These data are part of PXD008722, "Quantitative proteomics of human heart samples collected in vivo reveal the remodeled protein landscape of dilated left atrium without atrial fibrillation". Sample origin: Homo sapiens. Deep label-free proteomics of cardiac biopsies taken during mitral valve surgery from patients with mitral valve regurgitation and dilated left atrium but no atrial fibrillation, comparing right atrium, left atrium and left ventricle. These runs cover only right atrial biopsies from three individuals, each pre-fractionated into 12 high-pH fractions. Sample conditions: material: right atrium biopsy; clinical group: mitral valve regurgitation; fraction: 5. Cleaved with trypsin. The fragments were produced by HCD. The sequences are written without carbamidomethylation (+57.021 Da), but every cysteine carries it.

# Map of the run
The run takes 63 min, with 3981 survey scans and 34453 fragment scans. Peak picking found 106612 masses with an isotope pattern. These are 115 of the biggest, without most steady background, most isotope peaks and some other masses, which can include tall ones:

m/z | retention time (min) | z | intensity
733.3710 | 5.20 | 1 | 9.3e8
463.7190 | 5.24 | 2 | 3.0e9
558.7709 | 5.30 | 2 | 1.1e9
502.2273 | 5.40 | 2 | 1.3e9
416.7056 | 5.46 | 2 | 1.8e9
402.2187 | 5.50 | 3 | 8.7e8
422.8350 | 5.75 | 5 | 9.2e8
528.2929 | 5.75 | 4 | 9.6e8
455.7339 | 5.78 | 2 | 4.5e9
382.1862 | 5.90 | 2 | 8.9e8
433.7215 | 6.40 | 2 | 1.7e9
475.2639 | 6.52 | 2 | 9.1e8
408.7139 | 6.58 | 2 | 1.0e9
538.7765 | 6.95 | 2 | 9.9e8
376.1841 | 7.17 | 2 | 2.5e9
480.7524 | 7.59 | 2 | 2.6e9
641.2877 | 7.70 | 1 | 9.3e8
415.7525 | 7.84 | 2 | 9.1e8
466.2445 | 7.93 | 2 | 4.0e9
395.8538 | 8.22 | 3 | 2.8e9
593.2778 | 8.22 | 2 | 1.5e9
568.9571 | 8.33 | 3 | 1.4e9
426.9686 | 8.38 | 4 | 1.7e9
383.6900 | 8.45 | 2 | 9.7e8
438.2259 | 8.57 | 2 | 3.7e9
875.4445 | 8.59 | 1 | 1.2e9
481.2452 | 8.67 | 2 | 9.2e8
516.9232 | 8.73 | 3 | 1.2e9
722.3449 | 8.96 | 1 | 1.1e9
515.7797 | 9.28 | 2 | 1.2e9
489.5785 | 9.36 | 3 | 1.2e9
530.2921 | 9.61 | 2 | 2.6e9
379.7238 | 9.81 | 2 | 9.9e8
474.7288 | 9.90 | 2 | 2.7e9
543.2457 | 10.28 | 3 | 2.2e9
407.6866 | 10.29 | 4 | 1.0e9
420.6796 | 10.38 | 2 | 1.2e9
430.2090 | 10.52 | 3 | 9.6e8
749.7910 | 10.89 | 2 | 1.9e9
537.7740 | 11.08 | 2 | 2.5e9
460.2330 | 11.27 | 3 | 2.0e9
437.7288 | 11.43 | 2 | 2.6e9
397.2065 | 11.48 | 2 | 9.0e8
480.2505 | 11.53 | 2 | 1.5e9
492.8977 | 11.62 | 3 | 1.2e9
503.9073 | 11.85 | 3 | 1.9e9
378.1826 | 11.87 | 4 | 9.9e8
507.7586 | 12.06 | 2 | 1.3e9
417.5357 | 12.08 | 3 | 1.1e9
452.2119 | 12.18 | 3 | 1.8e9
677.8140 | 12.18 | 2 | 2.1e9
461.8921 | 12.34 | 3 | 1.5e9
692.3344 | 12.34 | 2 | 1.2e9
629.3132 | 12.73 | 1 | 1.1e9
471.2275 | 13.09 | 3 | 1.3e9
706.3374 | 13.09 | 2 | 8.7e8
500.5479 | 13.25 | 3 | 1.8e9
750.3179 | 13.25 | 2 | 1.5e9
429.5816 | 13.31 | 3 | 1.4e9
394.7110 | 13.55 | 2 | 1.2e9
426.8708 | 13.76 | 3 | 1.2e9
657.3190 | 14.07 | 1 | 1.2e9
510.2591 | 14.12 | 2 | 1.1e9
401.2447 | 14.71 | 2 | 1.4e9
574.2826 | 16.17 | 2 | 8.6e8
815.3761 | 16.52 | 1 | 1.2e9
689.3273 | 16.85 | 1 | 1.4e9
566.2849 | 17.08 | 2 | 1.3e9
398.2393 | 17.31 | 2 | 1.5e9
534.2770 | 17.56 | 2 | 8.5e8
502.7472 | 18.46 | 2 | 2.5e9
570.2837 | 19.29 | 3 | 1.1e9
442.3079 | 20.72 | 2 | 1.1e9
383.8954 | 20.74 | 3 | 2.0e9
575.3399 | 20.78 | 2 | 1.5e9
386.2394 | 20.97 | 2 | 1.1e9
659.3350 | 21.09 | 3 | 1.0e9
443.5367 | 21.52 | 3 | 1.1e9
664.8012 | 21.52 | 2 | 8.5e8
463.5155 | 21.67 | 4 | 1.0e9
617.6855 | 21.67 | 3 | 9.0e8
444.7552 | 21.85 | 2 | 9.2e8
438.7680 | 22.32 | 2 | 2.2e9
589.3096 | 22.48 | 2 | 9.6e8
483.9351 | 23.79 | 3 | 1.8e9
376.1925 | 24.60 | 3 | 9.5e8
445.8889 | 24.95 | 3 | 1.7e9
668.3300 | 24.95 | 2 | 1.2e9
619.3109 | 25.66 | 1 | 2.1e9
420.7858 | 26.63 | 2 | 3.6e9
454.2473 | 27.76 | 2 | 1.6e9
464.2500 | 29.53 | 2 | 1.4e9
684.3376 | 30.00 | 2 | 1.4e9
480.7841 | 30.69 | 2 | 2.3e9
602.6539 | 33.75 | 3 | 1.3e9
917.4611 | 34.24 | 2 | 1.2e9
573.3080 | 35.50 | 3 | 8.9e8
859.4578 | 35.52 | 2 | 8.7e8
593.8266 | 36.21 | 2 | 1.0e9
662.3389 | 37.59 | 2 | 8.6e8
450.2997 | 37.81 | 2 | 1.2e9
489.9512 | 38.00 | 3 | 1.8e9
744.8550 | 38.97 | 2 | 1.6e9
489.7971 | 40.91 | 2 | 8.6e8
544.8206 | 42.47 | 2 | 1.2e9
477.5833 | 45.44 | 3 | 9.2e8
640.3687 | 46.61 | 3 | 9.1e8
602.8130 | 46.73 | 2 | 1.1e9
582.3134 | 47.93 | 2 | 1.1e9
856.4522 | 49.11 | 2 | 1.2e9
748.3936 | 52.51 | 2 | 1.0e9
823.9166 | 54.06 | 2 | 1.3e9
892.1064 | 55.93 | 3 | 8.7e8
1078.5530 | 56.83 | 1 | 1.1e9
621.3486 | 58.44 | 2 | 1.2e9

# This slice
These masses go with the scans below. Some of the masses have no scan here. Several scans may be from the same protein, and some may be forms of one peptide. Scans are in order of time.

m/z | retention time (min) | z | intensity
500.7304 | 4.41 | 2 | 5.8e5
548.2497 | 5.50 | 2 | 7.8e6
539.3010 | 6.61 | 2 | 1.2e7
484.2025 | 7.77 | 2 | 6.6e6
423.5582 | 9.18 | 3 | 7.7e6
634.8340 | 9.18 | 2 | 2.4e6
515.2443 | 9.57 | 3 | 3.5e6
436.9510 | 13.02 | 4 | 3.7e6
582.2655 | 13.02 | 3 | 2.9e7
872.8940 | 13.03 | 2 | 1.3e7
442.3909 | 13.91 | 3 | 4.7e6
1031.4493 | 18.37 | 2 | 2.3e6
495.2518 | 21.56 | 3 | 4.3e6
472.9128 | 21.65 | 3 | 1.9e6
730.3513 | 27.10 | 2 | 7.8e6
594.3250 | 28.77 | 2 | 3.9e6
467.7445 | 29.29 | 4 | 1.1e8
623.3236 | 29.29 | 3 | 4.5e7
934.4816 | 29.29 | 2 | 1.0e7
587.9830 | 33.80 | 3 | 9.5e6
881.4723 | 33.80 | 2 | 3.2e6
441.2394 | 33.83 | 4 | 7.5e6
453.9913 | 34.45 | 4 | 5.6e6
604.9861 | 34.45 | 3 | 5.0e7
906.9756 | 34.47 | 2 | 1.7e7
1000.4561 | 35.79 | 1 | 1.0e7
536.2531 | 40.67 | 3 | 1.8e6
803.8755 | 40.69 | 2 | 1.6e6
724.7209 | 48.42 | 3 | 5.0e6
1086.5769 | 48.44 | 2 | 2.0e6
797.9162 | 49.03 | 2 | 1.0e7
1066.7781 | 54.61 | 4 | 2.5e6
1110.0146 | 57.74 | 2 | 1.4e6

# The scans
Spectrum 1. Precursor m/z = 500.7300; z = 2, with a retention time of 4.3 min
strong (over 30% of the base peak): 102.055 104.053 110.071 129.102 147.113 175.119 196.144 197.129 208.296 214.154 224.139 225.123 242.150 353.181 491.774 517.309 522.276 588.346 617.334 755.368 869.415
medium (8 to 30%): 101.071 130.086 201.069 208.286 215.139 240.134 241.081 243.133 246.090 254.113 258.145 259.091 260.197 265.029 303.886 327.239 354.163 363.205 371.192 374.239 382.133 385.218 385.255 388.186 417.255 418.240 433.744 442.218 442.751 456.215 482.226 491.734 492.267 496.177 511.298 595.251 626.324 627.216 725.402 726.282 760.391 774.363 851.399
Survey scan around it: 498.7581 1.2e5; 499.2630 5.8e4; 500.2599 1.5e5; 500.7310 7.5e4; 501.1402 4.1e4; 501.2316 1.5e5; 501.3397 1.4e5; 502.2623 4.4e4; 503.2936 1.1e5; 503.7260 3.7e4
Likeliest peptide: MNEDHVQK
Certainty: 99%
Fragment matches: 101.071 (immonium Q), 102.055 (immonium E), 104.053 (immonium M), 110.071 (immonium H), 129.102 (y1-H2O), 130.086 (y1-NH3), 147.113 (y1), 246.090 (b2), 258.145 (y2-NH3), 374.239 (y3), 382.133 (int(EDH)), 496.177 (int(NEDH)), 511.298 (y4), 626.324 (y5), 627.216 (b5), 726.282 (b6), 755.368 (y6), 851.399 (y7-H2O), 869.415 (y7)

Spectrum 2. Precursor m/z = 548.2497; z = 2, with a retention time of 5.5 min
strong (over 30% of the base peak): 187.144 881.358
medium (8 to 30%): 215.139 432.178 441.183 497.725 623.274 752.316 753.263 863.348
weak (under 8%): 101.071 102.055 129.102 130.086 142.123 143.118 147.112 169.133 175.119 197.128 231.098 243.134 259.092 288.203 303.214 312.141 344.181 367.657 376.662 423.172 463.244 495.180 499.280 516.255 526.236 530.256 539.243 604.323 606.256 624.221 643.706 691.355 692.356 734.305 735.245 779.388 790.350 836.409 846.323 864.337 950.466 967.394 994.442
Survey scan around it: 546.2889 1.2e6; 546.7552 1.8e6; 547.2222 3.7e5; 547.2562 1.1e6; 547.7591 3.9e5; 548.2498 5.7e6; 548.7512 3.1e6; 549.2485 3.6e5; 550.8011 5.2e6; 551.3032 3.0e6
Likeliest peptide: TIEECCRK
Certainty: 99%
Fragment matches: 102.055 (immonium E), 129.102 (y1-H2O), 130.086 (y1-NH3), 147.112 (y1), 187.144 (a2), 197.128 (b2-H2O), 215.139 (b2), 231.098 (int(EE-CO)), 243.134 (int(IE)), 259.092 (int(EE)), 303.214 (y2), 312.141 (y4++), 344.181 (b3), 367.657 (y5-H2O++), 376.662 (y5++), 432.178 (y6-H2O++), 441.183 (y6++), 463.244 (y3), 497.725 (y7++), 539.243 (prec-H2O++), 623.274 (y4), 734.305 (y5-H2O), 752.316 (y5), 863.348 (y6-H2O), 864.337 (y6-NH3), 881.358 (y6), 994.442 (y7)

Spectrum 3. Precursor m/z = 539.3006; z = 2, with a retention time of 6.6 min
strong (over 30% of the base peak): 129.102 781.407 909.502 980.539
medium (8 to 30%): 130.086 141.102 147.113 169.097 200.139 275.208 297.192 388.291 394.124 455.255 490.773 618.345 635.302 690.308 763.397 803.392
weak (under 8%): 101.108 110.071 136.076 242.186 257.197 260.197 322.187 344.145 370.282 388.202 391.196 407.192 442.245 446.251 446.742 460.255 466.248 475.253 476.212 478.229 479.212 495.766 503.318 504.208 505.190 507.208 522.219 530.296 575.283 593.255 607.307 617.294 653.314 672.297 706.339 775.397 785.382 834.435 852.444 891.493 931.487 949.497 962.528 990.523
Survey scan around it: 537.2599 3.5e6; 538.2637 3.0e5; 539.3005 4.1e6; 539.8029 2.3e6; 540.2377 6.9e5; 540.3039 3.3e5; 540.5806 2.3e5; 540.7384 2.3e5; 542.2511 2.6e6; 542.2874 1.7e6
Likeliest peptide: KMTEAELKK
Certainty: 40%
Runners-up: none of these (60%)
Fragment matches: 101.108 (a1), 129.102 (y1-H2O), 130.086 (y1-NH3), 147.113 (y1), 257.197 (y2-H2O), 275.208 (y2), 370.282 (y3-H2O), 388.291 (y3), 466.248 (b8++), 475.253 (y8++), 530.296 (prec-H2O++), 672.297 (b6-H2O), 690.308 (b6), 775.397 (a7), 785.382 (b7-H2O), 803.392 (b7), 931.487 (b8), 949.497 (y8)

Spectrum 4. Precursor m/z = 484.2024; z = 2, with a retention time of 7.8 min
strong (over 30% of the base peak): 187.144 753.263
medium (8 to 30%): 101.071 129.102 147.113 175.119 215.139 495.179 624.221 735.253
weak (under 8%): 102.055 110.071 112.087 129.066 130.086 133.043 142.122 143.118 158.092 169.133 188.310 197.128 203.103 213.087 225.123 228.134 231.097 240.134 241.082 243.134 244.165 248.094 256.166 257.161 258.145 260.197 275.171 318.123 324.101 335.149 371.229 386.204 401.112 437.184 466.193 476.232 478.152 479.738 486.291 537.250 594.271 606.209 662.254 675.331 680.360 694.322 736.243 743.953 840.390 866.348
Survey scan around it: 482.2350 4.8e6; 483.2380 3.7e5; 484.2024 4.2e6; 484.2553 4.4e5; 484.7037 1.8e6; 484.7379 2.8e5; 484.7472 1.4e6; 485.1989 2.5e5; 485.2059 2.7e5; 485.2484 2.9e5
Against scan 2, the neutral mass is about 128.09 Da lighter. Shared peaks include that scan's b2. Moved by the same mass: scan 2's y2 to 175.119 (y1 here), y3 to 335.149 (y2 here), y4 to 495.179 (y3 here), y5 to 624.221 (y4 here), y6 to 753.263 (y5 here).
Likeliest peptide: TIEECCR
Certainty: 99%
Fragment matches: 102.055 (immonium E), 112.087 (immonium R-NH3), 133.043 (immonium C(cam)), 158.092 (y1-NH3), 175.119 (y1), 187.144 (a2), 197.128 (b2-H2O), 215.139 (b2), 225.123 (int(IE-H2O)), 243.134 (int(IE)), 318.123 (y2-NH3), 335.149 (y2), 478.152 (y3-NH3), 495.179 (y3), 606.209 (y4-H2O), 624.221 (y4), 735.253 (y5-H2O), 736.243 (y5-NH3), 753.263 (y5), 866.348 (y6)

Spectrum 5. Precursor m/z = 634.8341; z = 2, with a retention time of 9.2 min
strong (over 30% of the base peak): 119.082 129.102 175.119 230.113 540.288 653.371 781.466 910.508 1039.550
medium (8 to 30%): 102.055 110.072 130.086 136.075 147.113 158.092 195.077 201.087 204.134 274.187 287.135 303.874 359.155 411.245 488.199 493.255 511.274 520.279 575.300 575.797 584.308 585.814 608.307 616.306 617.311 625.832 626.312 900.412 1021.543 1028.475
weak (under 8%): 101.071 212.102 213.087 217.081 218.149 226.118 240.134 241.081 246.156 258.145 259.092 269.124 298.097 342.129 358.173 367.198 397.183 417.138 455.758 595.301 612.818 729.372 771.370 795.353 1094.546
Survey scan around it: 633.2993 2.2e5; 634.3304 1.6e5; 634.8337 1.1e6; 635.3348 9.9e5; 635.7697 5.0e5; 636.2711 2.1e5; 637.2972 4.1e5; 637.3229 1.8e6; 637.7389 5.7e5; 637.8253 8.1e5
Likeliest peptide: TQEEKLEHVR
Certainty: 99%
Fragment matches: 101.071 (immonium Q), 102.055 (immonium E), 110.072 (immonium H), 158.092 (y1-NH3), 175.119 (y1), 212.102 (b2-H2O), 213.087 (b2-NH3), 230.113 (b2), 240.134 (int(EK-H2O)), 241.081 (int(EE-H2O)), 258.145 (int(EK)), 259.092 (int(EE)), 274.187 (y2), 342.129 (b3-NH3), 359.155 (b3), 411.245 (y3), 455.758 (y7++), 488.199 (b4), 511.274 (y8-H2O++), 520.279 (y8++), 540.288 (y4), 575.300 (y9-H2O++), 575.797 (y9-NH3++), 584.308 (y9++), 625.832 (prec-H2O++), 653.371 (y5), 729.372 (b6), 781.466 (y6), 910.508 (y7), 1021.543 (y8-H2O), 1039.550 (y8), 1094.546 (b9)

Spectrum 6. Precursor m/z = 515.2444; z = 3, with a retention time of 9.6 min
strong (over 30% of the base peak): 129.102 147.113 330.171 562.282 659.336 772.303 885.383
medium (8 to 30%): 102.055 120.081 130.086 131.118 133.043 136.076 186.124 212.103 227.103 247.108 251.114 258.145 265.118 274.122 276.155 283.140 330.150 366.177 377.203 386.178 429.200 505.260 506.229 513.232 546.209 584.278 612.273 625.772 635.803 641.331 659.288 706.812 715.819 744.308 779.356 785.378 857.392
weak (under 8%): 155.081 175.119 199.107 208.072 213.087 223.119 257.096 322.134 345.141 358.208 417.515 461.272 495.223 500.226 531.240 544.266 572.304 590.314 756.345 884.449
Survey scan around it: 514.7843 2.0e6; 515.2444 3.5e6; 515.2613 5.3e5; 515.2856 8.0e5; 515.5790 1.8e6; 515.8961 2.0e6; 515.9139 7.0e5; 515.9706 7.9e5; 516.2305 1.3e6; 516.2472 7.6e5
Likeliest peptide: LCNRDPEPGGATEK
Certainty: 99%
Fragment matches: 102.055 (immonium E), 129.102 (y1-H2O), 130.086 (y1-NH3), 133.043 (immonium C(cam)), 147.113 (y1), 155.081 (int(PG)), 199.107 (int(PE-CO)), 212.103 (int(PGG)), 213.087 (int(DP)), 227.103 (int(PE)), 258.145 (y2-H2O), 274.122 (b2), 276.155 (y2), 283.140 (int(PGGA)), 330.150 (b5++), 330.171 (y7++), 377.203 (y3), 386.178 (y8-NH3++), 505.260 (y5), 513.232 (int(PGGATE)), 544.266 (b4), 546.209 (int(CNRD)), 562.282 (y6), 635.803 (y12++), 641.331 (y7-H2O), 659.288 (b5), 659.336 (y7), 706.812 (y13-H2O++), 715.819 (y13++), 756.345 (b6), 857.392 (a7), 885.383 (b7)

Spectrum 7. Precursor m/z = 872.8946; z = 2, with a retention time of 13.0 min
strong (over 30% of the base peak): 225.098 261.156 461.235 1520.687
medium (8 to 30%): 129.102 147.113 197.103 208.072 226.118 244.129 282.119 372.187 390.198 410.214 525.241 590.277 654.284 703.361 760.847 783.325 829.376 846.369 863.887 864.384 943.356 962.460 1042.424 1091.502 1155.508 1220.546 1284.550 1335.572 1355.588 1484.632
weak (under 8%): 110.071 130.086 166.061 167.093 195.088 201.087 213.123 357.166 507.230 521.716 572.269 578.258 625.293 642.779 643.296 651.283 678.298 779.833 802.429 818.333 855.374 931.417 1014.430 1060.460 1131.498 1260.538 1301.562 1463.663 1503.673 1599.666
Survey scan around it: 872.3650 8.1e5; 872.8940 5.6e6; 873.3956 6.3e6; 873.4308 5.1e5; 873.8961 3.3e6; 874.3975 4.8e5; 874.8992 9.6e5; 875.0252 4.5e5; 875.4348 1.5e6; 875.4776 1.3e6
Likeliest peptide: SHGKDEECVLEAENK
Certainty: 99%
Fragment matches: 110.071 (immonium H), 129.102 (y1-H2O), 130.086 (y1-NH3), 147.113 (y1), 167.093 (int(HG-CO)), 195.088 (int(HG)), 197.103 (a2), 201.087 (int(EA)), 225.098 (b2), 244.129 (y2-NH3), 261.156 (y2), 282.119 (b3), 372.187 (y3-H2O), 390.198 (y3), 410.214 (b4), 461.235 (y4), 507.230 (b5-H2O), 521.716 (b9++), 525.241 (b5), 572.269 (y5-H2O), 578.258 (b10++), 590.277 (y5), 642.779 (b11++), 654.284 (b6), 678.298 (b12++), 703.361 (y6), 760.847 (y13++), 783.325 (b7), 802.429 (y7), 829.376 (y14++), 863.887 (prec-H2O++), 864.384 (prec-NH3++), 943.356 (b8), 962.460 (y8), 1014.430 (a9), 1042.424 (b9), 1091.502 (y9), 1155.508 (b10), 1220.546 (y10), 1284.550 (b11), 1335.572 (y11), 1355.588 (b12), 1463.663 (y12), 1484.632 (b13), 1503.673 (y13-NH3), 1520.687 (y13)

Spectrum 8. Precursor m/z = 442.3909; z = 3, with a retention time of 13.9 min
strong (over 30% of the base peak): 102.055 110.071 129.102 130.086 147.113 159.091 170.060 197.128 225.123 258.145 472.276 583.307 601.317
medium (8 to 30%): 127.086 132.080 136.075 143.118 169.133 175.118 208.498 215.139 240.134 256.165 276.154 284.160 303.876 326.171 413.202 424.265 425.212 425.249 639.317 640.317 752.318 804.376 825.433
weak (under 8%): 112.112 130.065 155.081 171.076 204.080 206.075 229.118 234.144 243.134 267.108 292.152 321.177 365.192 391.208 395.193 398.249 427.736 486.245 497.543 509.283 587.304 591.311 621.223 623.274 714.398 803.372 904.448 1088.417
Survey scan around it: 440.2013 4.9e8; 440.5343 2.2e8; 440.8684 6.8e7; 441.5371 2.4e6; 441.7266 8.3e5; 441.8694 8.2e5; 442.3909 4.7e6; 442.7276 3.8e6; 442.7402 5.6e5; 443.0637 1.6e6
Likeliest peptide: no reliable match

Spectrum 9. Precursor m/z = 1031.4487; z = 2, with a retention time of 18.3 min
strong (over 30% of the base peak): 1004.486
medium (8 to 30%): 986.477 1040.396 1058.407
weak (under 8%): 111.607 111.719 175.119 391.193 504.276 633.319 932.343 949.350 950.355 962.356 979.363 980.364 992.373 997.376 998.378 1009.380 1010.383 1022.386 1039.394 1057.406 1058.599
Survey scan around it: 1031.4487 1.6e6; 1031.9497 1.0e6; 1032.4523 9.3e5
Likeliest peptide: no confident match

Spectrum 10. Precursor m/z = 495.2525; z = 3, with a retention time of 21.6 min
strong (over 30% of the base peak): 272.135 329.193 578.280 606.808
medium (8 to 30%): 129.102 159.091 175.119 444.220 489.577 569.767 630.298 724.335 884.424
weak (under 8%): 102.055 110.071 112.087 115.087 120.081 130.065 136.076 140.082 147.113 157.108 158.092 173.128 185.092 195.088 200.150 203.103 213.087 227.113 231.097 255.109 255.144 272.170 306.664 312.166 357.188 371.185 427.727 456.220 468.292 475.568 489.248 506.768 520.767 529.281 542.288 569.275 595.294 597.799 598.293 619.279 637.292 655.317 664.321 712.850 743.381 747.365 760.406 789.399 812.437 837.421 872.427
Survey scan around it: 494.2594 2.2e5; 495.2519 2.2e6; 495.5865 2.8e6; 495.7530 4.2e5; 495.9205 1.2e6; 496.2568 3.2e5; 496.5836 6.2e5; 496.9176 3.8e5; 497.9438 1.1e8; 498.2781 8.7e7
Likeliest peptide: RDPSRELWDGPR
Certainty: 99%
Fragment matches: 102.055 (immonium E), 112.087 (immonium R-NH3), 157.108 (y1-H2O), 158.092 (y1-NH3), 159.091 (immonium W), 175.119 (y1), 185.092 (int(PS)), 213.087 (int(DP)), 255.109 (b2-NH3), 255.144 (y2-NH3), 272.135 (b2), 272.170 (y2), 306.664 (b5++), 312.166 (y3-NH3), 329.193 (y3), 371.185 (b6++), 427.727 (b7++), 444.220 (y4), 456.220 (b4), 489.248 (prec-H2O+++), 489.577 (prec-NH3+++), 520.767 (b8++), 569.275 (b9-H2O++), 569.767 (b9-NH3++), 578.280 (b9++), 595.294 (b5-NH3), 597.799 (y10-H2O++), 598.293 (y10-NH3++), 606.808 (y10++), 630.298 (y5), 655.317 (b11++), 664.321 (y11++), 724.335 (b6-NH3), 743.381 (y6), 837.421 (b7-NH3), 872.427 (y7)

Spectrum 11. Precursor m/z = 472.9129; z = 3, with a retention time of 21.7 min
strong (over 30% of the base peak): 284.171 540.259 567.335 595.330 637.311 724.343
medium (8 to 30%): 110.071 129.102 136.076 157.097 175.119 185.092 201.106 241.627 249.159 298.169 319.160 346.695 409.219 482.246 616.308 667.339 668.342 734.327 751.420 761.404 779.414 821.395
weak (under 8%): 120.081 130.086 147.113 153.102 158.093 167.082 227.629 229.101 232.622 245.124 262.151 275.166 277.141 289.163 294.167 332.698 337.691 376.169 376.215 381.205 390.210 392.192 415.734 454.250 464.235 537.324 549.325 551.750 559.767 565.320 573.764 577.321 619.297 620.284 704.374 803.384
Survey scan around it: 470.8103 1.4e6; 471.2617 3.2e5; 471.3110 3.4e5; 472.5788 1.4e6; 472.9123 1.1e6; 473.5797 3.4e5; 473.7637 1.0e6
Likeliest peptide: HRTSLPSPMFSR isolated at M+1
Certainty: 99%
Fragment matches: 110.071 (immonium H), 120.081 (immonium F), 157.097 (int(PS-CO)), 158.093 (y1-NH3), 167.082 (int(PS-H2O)), 175.119 (y1), 185.092 (int(PS)), 201.106 (int(PM-CO)), 229.101 (int(PM)), 232.622 (b4-H2O++), 241.627 (b4++), 245.124 (y2-NH3), 262.151 (y2), 277.141 (b2-NH3), 289.163 (b5-H2O++), 294.167 (b2), 298.169 (b5++), 319.160 (y5++), 337.691 (b6-H2O++), 346.695 (b6++), 376.169 (int(PMF)), 381.205 (b7-H2O++), 390.210 (b7++), 392.192 (y3-NH3), 409.219 (y3), 454.250 (a4), 464.235 (b4-H2O), 482.246 (b4), 540.259 (y4), 567.335 (a5), 577.321 (b5-H2O), 595.330 (b5), 619.297 (y5-H2O), 620.284 (y5-NH3), 637.311 (y5), 724.343 (y6), 751.420 (a7), 761.404 (b7-H2O), 779.414 (b7), 803.384 (y7-H2O), 821.395 (y7)

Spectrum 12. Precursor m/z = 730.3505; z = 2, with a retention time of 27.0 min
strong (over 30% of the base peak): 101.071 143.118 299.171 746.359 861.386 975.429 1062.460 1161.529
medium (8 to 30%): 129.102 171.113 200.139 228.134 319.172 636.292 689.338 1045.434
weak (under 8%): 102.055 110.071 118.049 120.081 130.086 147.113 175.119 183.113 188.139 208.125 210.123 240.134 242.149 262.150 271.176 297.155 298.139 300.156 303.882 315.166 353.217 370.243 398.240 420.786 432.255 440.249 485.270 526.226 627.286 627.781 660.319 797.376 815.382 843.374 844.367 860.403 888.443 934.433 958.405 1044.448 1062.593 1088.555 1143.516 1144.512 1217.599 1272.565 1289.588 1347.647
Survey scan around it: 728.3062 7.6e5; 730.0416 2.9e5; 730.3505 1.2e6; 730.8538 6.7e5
Likeliest peptide: GIQVSNN[Deamidated]GPCLGSR
Certainty: 99%
Fragment matches: 101.071 (immonium Q), 143.118 (a2), 171.113 (b2), 175.119 (y1), 200.139 (int(QV-CO)), 228.134 (int(QV)), 242.149 (int(IQ)), 262.150 (y2), 271.176 (a3), 297.155 (int(QVS-H2O)), 299.171 (b3), 315.166 (int(QVS)), 319.172 (y3), 370.243 (a4), 398.240 (b4), 432.255 (y4), 485.270 (b5), 636.292 (y12-H2O++), 689.338 (y6), 746.359 (y7), 843.374 (y8-H2O), 844.367 (y8-NH3), 861.386 (y8), 958.405 (y9-NH3), 975.429 (y9), 1044.448 (y10-H2O), 1045.434 (y10-NH3), 1062.460 (y10), 1143.516 (y11-H2O), 1144.512 (y11-NH3), 1161.529 (y11), 1272.565 (y12-NH3), 1289.588 (y12)

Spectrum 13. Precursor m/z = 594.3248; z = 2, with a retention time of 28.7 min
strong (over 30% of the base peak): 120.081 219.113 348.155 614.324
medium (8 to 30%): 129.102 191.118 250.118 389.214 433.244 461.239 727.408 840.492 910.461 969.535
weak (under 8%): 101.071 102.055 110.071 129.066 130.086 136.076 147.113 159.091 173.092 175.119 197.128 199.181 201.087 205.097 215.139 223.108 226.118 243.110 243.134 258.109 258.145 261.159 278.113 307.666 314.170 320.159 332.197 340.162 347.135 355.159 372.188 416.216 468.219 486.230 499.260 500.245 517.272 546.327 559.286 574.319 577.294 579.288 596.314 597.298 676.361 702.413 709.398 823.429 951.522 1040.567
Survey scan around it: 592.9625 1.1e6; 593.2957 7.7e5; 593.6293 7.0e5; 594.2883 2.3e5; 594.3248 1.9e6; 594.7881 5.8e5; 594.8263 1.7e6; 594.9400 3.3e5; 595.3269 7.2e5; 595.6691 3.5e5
Likeliest peptide: FAEIIPQNQK
Certainty: 99%
Fragment matches: 101.071 (immonium Q), 102.055 (immonium E), 120.081 (immonium F), 129.102 (y1-H2O), 130.086 (y1-NH3), 147.113 (y1), 173.092 (int(AE-CO)), 191.118 (a2), 201.087 (int(AE)), 215.139 (int(EI-CO)), 219.113 (b2), 226.118 (int(PQ)), 243.110 (int(QN)), 243.134 (int(EI)), 258.145 (y2-NH3), 307.666 (y5++), 314.170 (int(AEI)), 320.159 (a3), 340.162 (int(PQN)), 348.155 (b3), 372.188 (y3-NH3), 389.214 (y3), 433.244 (a4), 461.239 (b4), 468.219 (int(PQNQ)), 499.260 (y4-H2O), 500.245 (y4-NH3), 517.272 (y4), 546.327 (a5), 574.319 (b5), 597.298 (y5-NH3), 614.324 (y5), 727.408 (y6), 840.492 (y7), 951.522 (y8-H2O), 969.535 (y8), 1040.567 (y9)

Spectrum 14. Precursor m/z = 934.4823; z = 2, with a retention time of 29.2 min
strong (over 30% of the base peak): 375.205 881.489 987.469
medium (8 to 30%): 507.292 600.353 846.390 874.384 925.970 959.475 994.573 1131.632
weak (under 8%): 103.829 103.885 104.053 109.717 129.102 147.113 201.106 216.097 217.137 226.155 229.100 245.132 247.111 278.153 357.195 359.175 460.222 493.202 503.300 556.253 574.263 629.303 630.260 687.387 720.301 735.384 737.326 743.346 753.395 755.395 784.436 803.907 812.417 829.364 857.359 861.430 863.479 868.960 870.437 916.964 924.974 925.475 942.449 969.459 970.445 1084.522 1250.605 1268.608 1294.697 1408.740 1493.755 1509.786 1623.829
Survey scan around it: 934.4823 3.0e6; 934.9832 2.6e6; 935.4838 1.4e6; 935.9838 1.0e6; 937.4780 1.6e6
Likeliest peptide: MLNTNYHLPPSPKPMK
Certainty: 99%
Fragment matches: 104.053 (immonium M), 129.102 (y1-H2O), 147.113 (y1), 201.106 (int(PM-CO)), 216.097 (int(NT)), 217.137 (a2), 226.155 (int(PK)), 229.100 (int(PM)), 245.132 (b2), 278.153 (y2), 357.195 (y3-H2O), 359.175 (b3), 375.205 (y3), 460.222 (b4), 493.202 (int(NTNY)), 503.300 (y4), 507.292 (int(PPSPK)), 556.253 (b5-H2O), 574.263 (b5), 600.353 (y5), 687.387 (y6), 720.301 (b6-NH3), 737.326 (b6), 755.395 (y13++), 784.436 (y7), 803.907 (y14-NH3++), 812.417 (y14++), 846.390 (a7), 857.359 (b7-NH3), 861.430 (b15++), 863.479 (y8-H2O), 868.960 (y15++), 874.384 (b7), 881.489 (y8), 925.475 (prec-H2O++), 925.970 (prec-NH3++), 959.475 (a8), 969.459 (b8-H2O), 970.445 (b8-NH3), 987.469 (b8), 994.573 (y9), 1084.522 (b9), 1131.632 (y10), 1250.605 (b11-H2O), 1268.608 (b11), 1294.697 (y11), 1408.740 (y12), 1493.755 (b13), 1509.786 (y13), 1623.829 (y14)

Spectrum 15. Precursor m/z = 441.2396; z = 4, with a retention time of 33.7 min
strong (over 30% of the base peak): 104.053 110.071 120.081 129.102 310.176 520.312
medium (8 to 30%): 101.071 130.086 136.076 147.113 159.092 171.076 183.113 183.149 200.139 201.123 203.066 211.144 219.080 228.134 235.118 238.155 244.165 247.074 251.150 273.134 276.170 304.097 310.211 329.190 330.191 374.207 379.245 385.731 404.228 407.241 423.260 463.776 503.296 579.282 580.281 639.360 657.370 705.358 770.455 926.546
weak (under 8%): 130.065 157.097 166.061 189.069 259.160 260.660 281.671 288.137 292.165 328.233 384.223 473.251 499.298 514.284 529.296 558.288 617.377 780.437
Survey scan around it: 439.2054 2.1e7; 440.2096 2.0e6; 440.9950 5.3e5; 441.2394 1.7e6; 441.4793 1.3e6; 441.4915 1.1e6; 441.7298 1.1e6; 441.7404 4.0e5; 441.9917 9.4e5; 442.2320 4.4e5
Likeliest peptide: FKQVSDMGVIHPLYK
Certainty: 99%
Fragment matches: 101.071 (immonium Q), 104.053 (immonium M), 110.071 (immonium H), 120.081 (immonium F), 129.102 (y1-H2O), 130.086 (y1-NH3), 136.076 (immonium Y), 147.113 (y1), 157.097 (int(GV)), 183.149 (int(PL-CO)), 189.069 (int(MG)), 200.139 (int(QV-CO)), 203.066 (int(SD)), 211.144 (int(PL)), 219.080 (int(DM-CO)), 228.134 (int(QV)), 235.118 (int(HP)), 247.074 (int(DM)), 251.150 (int(IH)), 260.660 (y4++), 276.170 (b2), 288.137 (int(MGV)), 292.165 (y2-H2O), 304.097 (int(DMG)), 310.176 (y2), 329.190 (y5++), 374.207 (int(PLY)), 385.731 (y6++), 404.228 (b3), 407.241 (int(GVIH)), 423.260 (y3), 463.776 (y8++), 503.296 (b4), 520.312 (y4), 529.296 (y9++), 657.370 (y5), 705.358 (b6), 770.455 (y6), 926.546 (y8)

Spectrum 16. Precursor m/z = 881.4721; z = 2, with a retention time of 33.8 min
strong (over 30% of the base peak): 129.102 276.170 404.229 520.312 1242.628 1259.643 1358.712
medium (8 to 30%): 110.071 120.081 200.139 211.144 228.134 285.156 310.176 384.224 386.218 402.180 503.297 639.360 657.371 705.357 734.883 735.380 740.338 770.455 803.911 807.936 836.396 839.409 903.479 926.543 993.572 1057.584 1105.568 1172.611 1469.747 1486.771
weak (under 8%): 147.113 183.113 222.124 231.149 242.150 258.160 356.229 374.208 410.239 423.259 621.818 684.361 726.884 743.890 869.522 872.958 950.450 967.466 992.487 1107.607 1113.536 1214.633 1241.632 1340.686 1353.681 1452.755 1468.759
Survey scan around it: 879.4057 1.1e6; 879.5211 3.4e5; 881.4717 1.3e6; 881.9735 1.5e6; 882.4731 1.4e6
The same neutral mass as scan 15, in a different charge state and at about the same time. The peaks in common include that scan's b6, y1, y2, y3, y4, y5, y6 and y8.
Likeliest peptide: FKQVSDMGVIHPLYK
Certainty: 99%
Fragment matches: 110.071 (immonium H), 120.081 (immonium F), 129.102 (y1-H2O), 147.113 (y1), 200.139 (int(QV-CO)), 211.144 (int(PL)), 228.134 (int(QV)), 258.160 (b2-H2O), 276.170 (b2), 310.176 (y2), 356.229 (int(KQV)), 374.208 (int(PLY)), 386.218 (b3-H2O), 404.229 (b3), 423.259 (y3), 503.297 (b4), 520.312 (y4), 621.818 (b11++), 657.371 (y5), 705.357 (b6), 726.884 (b13++), 734.883 (y13-H2O++), 735.380 (y13-NH3++), 743.890 (y13++), 770.455 (y6), 807.936 (y14++), 836.396 (b7), 869.522 (y7), 872.958 (prec-NH3++), 926.543 (y8), 992.487 (b9), 1057.584 (y9), 1105.568 (b10), 1172.611 (y10), 1214.633 (a11), 1241.632 (y11-H2O), 1242.628 (b11), 1259.643 (y11), 1358.712 (y12), 1452.755 (b13), 1468.759 (y13-H2O), 1469.747 (y13-NH3), 1486.771 (y13)

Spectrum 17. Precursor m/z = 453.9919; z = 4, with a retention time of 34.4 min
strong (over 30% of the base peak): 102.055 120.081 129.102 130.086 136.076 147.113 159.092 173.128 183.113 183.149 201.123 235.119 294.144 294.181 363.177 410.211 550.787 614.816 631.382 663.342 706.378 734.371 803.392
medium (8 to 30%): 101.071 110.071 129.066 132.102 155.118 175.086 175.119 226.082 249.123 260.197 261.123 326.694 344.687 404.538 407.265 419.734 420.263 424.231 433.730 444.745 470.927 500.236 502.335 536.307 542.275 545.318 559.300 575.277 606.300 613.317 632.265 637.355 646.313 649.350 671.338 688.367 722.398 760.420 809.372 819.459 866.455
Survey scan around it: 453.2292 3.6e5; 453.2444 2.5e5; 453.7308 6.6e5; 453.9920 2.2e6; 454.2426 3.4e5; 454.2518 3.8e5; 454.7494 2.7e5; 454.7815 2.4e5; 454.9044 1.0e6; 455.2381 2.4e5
Likeliest peptide: KKYPYWPHQPIENL
Certainty: 99%
Fragment matches: 101.071 (immonium Q), 102.055 (immonium E), 110.071 (immonium H), 129.102 (b2++), 132.102 (y1), 136.076 (immonium Y), 159.092 (immonium W), 363.177 (int(PHQ)), 410.211 (b9+++), 420.263 (b3), 433.730 (b6++), 542.275 (b8-NH3++), 550.787 (b8++), 606.300 (b9-NH3++), 614.816 (b9++), 663.342 (b10++), 809.372 (int(PYWPHQ)), 866.455 (b6)

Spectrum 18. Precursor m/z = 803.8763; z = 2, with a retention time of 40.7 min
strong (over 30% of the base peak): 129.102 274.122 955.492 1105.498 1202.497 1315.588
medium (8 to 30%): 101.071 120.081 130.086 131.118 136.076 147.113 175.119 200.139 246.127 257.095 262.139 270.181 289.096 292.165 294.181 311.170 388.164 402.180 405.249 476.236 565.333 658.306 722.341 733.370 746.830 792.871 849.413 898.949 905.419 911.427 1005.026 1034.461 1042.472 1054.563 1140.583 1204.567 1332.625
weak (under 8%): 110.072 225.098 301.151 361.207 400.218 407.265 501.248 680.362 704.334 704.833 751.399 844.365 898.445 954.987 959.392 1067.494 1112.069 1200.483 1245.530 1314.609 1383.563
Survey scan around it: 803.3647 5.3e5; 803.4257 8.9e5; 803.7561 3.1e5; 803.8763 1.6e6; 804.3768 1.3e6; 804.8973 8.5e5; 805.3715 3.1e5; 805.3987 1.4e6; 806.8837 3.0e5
Likeliest peptide: YKLCMCADGTLFK
Certainty: 99%
Fragment matches: 120.081 (immonium F), 129.102 (y1-H2O), 130.086 (y1-NH3), 136.076 (immonium Y), 147.113 (y1), 292.165 (b2), 294.181 (y2), 405.249 (b3), 407.265 (y3), 565.333 (y5), 680.362 (y6), 722.341 (y12++), 751.399 (y7), 911.427 (y8), 1042.472 (y9), 1200.483 (b10), 1202.497 (y10), 1315.588 (y11)

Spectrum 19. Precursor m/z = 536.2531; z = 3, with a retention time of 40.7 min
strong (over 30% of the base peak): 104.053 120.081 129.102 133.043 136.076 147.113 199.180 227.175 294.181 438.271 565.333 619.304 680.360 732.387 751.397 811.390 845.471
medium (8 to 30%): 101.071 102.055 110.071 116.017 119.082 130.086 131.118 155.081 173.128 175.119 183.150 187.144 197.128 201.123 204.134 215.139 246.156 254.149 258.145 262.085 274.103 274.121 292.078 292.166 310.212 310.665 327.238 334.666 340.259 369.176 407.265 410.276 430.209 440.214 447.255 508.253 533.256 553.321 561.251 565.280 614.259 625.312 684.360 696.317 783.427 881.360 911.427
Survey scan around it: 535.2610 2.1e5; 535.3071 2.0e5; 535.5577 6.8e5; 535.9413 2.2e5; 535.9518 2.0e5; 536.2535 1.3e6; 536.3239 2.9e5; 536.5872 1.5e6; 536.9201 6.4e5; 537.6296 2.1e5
Same neutral mass as scan 18, in a different charge state and at about the same time. The peaks in common include that scan's b2, y1, y2, y3, y5, y6, y7 and y8.
Likeliest peptide: YKLCMCADGTLFK
Certainty: 99%
Fragment matches: 104.053 (immonium M), 120.081 (immonium F), 129.102 (y1-H2O), 130.086 (y1-NH3), 133.043 (immonium C(cam)), 136.076 (immonium Y), 147.113 (y1), 204.134 (y3++), 274.103 (int(DGT)), 292.166 (b2), 294.181 (y2), 407.265 (y3), 533.256 (int(KLCM)), 565.280 (b4), 565.333 (y5), 680.360 (y6), 696.317 (b5), 751.397 (y7), 911.427 (y8)

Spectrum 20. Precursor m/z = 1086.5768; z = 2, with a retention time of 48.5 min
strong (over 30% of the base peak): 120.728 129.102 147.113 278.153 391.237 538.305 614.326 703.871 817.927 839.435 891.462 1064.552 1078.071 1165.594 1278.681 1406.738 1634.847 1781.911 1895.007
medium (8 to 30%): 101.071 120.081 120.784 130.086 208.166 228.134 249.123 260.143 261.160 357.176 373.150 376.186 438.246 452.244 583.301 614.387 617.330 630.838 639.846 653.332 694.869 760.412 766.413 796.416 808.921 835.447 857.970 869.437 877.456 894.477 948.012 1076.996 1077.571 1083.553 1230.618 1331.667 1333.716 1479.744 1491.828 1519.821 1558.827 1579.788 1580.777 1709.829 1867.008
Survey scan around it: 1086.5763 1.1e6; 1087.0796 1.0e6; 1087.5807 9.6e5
Likeliest peptide: VQTERPQPQTLQLDFLMK
Certainty: 99%
Fragment matches: 101.071 (immonium Q), 120.081 (immonium F), 129.102 (y1-H2O), 130.086 (y1-NH3), 147.113 (y1), 228.134 (b2), 260.143 (y2-H2O), 261.160 (int(FL)), 278.153 (y2), 357.176 (int(QLD)), 376.186 (int(LDF)), 391.237 (y3), 538.305 (y4), 583.301 (b10++), 614.326 (b5), 630.838 (b11-H2O++), 639.846 (b11++), 653.332 (y5), 694.869 (b12-H2O++), 703.871 (b12++), 760.412 (b13++), 766.413 (y6), 808.921 (b14-H2O++), 817.927 (b14++), 839.435 (b7), 857.970 (y14++), 877.456 (y7-NH3), 891.462 (b15++), 894.477 (y7), 948.012 (b16++), 1064.552 (b9), 1077.571 (prec-H2O++), 1078.071 (prec-NH3++), 1165.594 (b10), 1278.681 (b11), 1333.716 (y11), 1406.738 (b12), 1491.828 (a13), 1519.821 (b13), 1558.827 (y13), 1634.847 (b14), 1781.911 (b15), 1867.008 (a16), 1895.007 (b16)

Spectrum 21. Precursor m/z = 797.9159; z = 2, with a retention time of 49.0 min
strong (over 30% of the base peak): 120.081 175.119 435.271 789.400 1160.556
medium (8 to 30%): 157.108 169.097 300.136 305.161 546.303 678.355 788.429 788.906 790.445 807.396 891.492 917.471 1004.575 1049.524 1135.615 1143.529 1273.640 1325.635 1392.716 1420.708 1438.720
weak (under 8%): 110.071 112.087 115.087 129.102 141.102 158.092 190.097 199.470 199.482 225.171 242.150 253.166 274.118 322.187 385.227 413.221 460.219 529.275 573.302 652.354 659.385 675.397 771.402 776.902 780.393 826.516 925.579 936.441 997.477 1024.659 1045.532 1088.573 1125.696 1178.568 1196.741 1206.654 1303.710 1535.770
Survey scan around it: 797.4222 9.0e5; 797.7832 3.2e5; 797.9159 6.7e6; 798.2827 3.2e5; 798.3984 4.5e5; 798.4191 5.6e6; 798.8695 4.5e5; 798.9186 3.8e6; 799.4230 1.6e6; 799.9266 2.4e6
Likeliest peptide: RLFELEEQDLFR
Certainty: 99%
Fragment matches: 112.087 (immonium R-NH3), 120.081 (immonium F), 157.108 (y1-H2O), 158.092 (y1-NH3), 175.119 (y1), 253.166 (b2-NH3), 305.161 (y2-NH3), 322.187 (y2), 435.271 (y3), 529.275 (b4-NH3), 546.303 (b4), 659.385 (b5), 678.355 (y5), 771.402 (b6-NH3), 788.429 (b6), 788.906 (prec-H2O++), 789.400 (prec-NH3++), 807.396 (y6), 917.471 (b7), 936.441 (y7), 1045.532 (b8), 1049.524 (y8), 1143.529 (b9-NH3), 1160.556 (b9), 1178.568 (y9), 1273.640 (b10), 1325.635 (y10), 1392.716 (a11), 1420.708 (b11), 1438.720 (y11)

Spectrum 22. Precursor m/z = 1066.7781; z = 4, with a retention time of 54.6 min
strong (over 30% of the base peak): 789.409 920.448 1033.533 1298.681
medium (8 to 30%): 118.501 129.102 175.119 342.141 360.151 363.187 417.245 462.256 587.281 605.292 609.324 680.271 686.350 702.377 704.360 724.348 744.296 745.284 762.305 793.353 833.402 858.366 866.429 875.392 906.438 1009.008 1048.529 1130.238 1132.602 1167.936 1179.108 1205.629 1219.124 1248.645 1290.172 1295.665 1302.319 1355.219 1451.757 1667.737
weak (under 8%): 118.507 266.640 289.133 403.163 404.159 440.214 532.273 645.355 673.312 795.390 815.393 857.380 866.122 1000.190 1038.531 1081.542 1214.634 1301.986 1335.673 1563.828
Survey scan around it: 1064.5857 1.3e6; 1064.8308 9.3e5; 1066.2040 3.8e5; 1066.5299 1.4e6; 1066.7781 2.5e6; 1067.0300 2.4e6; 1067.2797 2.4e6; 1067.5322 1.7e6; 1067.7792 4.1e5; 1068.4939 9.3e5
Likeliest peptide: GSNTCELIFEDCKIPAANILGHENKGVYVLMSGLDLER isolated at M+1
Certainty: 99%
Fragment matches: 175.119 (y1), 266.640 (y4++), 289.133 (int(CK)), 342.141 (b4-H2O), 360.151 (b4), 403.163 (int(CEL)), 404.159 (int(DCK)), 417.245 (y3), 532.273 (y4), 645.355 (y5), 702.377 (y6), 744.296 (b7-H2O), 745.284 (b7-NH3), 762.305 (b7), 789.409 (y7), 857.380 (b8-H2O), 858.366 (b8-NH3), 866.122 (y24+++), 875.392 (b8), 920.448 (y8), 1009.008 (y18++), 1033.533 (y9), 1130.238 (y30+++), 1132.602 (y10), 1167.936 (y31+++), 1179.108 (y21++), 1205.629 (y32+++), 1214.634 (y22++), 1248.645 (y33+++), 1290.172 (y24-NH3++), 1295.665 (y11), 1298.681 (y24++), 1301.986 (y34+++), 1302.319 (y34+++ iso1), 1335.673 (y35+++), 1355.219 (y25++), 1451.757 (y13), 1667.737 (b14)

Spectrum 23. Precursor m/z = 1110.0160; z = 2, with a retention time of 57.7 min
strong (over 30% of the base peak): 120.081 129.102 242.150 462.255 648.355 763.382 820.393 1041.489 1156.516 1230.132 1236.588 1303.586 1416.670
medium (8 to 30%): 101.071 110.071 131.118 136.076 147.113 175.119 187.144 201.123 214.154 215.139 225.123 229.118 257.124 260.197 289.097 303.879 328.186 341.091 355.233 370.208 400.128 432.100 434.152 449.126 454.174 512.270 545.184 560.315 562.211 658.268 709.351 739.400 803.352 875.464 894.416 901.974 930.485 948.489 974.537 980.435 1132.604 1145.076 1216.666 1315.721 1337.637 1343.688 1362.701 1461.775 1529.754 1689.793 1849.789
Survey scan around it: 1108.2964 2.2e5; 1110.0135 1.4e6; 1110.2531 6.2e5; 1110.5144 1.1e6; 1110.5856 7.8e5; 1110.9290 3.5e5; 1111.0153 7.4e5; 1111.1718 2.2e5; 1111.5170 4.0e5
Likeliest peptide: LQQCCILFDFMDSVSDLK
Certainty: 99%
Fragment matches: 101.071 (immonium Q), 120.081 (immonium F), 129.102 (y1-H2O), 147.113 (y1), 201.123 (int(DL-CO)), 214.154 (a2), 225.123 (b2-NH3), 229.118 (int(DL)), 242.150 (b2), 257.124 (int(QQ)), 260.197 (y2), 289.097 (int(QC)), 370.208 (b3), 434.152 (int(CCI)), 449.126 (int(QCC)), 462.255 (y4), 562.211 (int(QCCI)), 648.355 (y6), 763.382 (y7), 803.352 (b6), 894.416 (y8), 980.435 (y16-H2O++), 1041.489 (y9), 1156.516 (y10), 1303.586 (y11), 1416.670 (y12), 1529.754 (y13), 1689.793 (y14)

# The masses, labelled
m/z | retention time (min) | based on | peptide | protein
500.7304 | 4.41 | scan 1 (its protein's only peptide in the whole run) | MNEDHVQK | RIOK3 (rests on one peptide)
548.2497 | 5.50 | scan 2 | TIEECCRK | TRIM55
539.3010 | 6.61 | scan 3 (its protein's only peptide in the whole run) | KMTEAELKK (only a guess) | DDO, if the peptide is right (rests on one peptide)
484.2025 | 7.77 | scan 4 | TIEECCR | TRIM55
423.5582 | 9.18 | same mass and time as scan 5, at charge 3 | TQEEKLEHVR | TRIM55
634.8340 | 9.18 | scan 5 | TQEEKLEHVR | TRIM55
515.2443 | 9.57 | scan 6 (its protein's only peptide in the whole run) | LCNRDPEPGGATEK | CEFIP (rests on one peptide)
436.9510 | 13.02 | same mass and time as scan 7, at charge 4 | SHGKDEECVLEAENK | BCAP29
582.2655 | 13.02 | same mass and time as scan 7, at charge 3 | SHGKDEECVLEAENK | BCAP29
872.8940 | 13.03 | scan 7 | SHGKDEECVLEAENK | BCAP29
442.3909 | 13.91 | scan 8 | unknown | -
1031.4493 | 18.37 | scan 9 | unknown | -
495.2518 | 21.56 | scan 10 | RDPSRELWDGPR | XPNPEP3
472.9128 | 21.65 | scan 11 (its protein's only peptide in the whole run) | HRTSLPSPMFSR isolated at M+1 | OSBPL1A (rests on one peptide)
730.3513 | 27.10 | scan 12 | GIQVSNN[Deamidated]GPCLGSR | ACSL1
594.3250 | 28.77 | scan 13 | FAEIIPQNQK | ATP5PD
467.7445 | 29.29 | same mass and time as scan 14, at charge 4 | MLNTNYHLPPSPKPMK | MT-ATP8
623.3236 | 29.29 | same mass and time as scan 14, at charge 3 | MLNTNYHLPPSPKPMK | MT-ATP8
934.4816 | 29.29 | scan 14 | MLNTNYHLPPSPKPMK | MT-ATP8
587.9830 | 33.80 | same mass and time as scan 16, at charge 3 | FKQVSDMGVIHPLYK | SGCB
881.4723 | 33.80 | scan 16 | FKQVSDMGVIHPLYK | SGCB
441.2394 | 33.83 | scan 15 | FKQVSDMGVIHPLYK | SGCB
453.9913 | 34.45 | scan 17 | KKYPYWPHQPIENL | ATP5PD
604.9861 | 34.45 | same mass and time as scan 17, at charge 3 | KKYPYWPHQPIENL | ATP5PD
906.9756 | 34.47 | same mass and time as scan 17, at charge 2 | KKYPYWPHQPIENL | ATP5PD
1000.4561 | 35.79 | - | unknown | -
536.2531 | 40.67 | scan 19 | YKLCMCADGTLFK | SGCB
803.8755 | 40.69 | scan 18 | YKLCMCADGTLFK | SGCB
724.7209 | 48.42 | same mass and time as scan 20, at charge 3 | VQTERPQPQTLQLDFLMK | DCTN6
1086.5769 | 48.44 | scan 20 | VQTERPQPQTLQLDFLMK | DCTN6
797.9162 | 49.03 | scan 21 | RLFELEEQDLFR | EHD2
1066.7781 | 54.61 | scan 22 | GSNTCELIFEDCKIPAANILGHENKGVYVLMSGLDLER isolated at M+1 | IVD
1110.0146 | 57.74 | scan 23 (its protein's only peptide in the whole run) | LQQCCILFDFMDSVSDLK | PPP2R5A (rests on one peptide)

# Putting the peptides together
- Scans 2, 4 and 5: 3 peptides of Tripartite motif-containing protein 55 (TRIM55, Q9BYV6). These scans cover residues 199-206 and 236-245 of its 548 residues.
- Scans 13 and 17: 2 peptides of ATP synthase peripheral stalk subunit d, mitochondrial (ATP5PD, O75947). These scans cover residues 16-25 and 148-161 of its 161 residues.
- Scans 15, 16, 18 and 19: 2 peptides of Beta-sarcoglycan (SGCB, Q16585). These scans cover residues 110-124 and 285-297 of its 318 residues.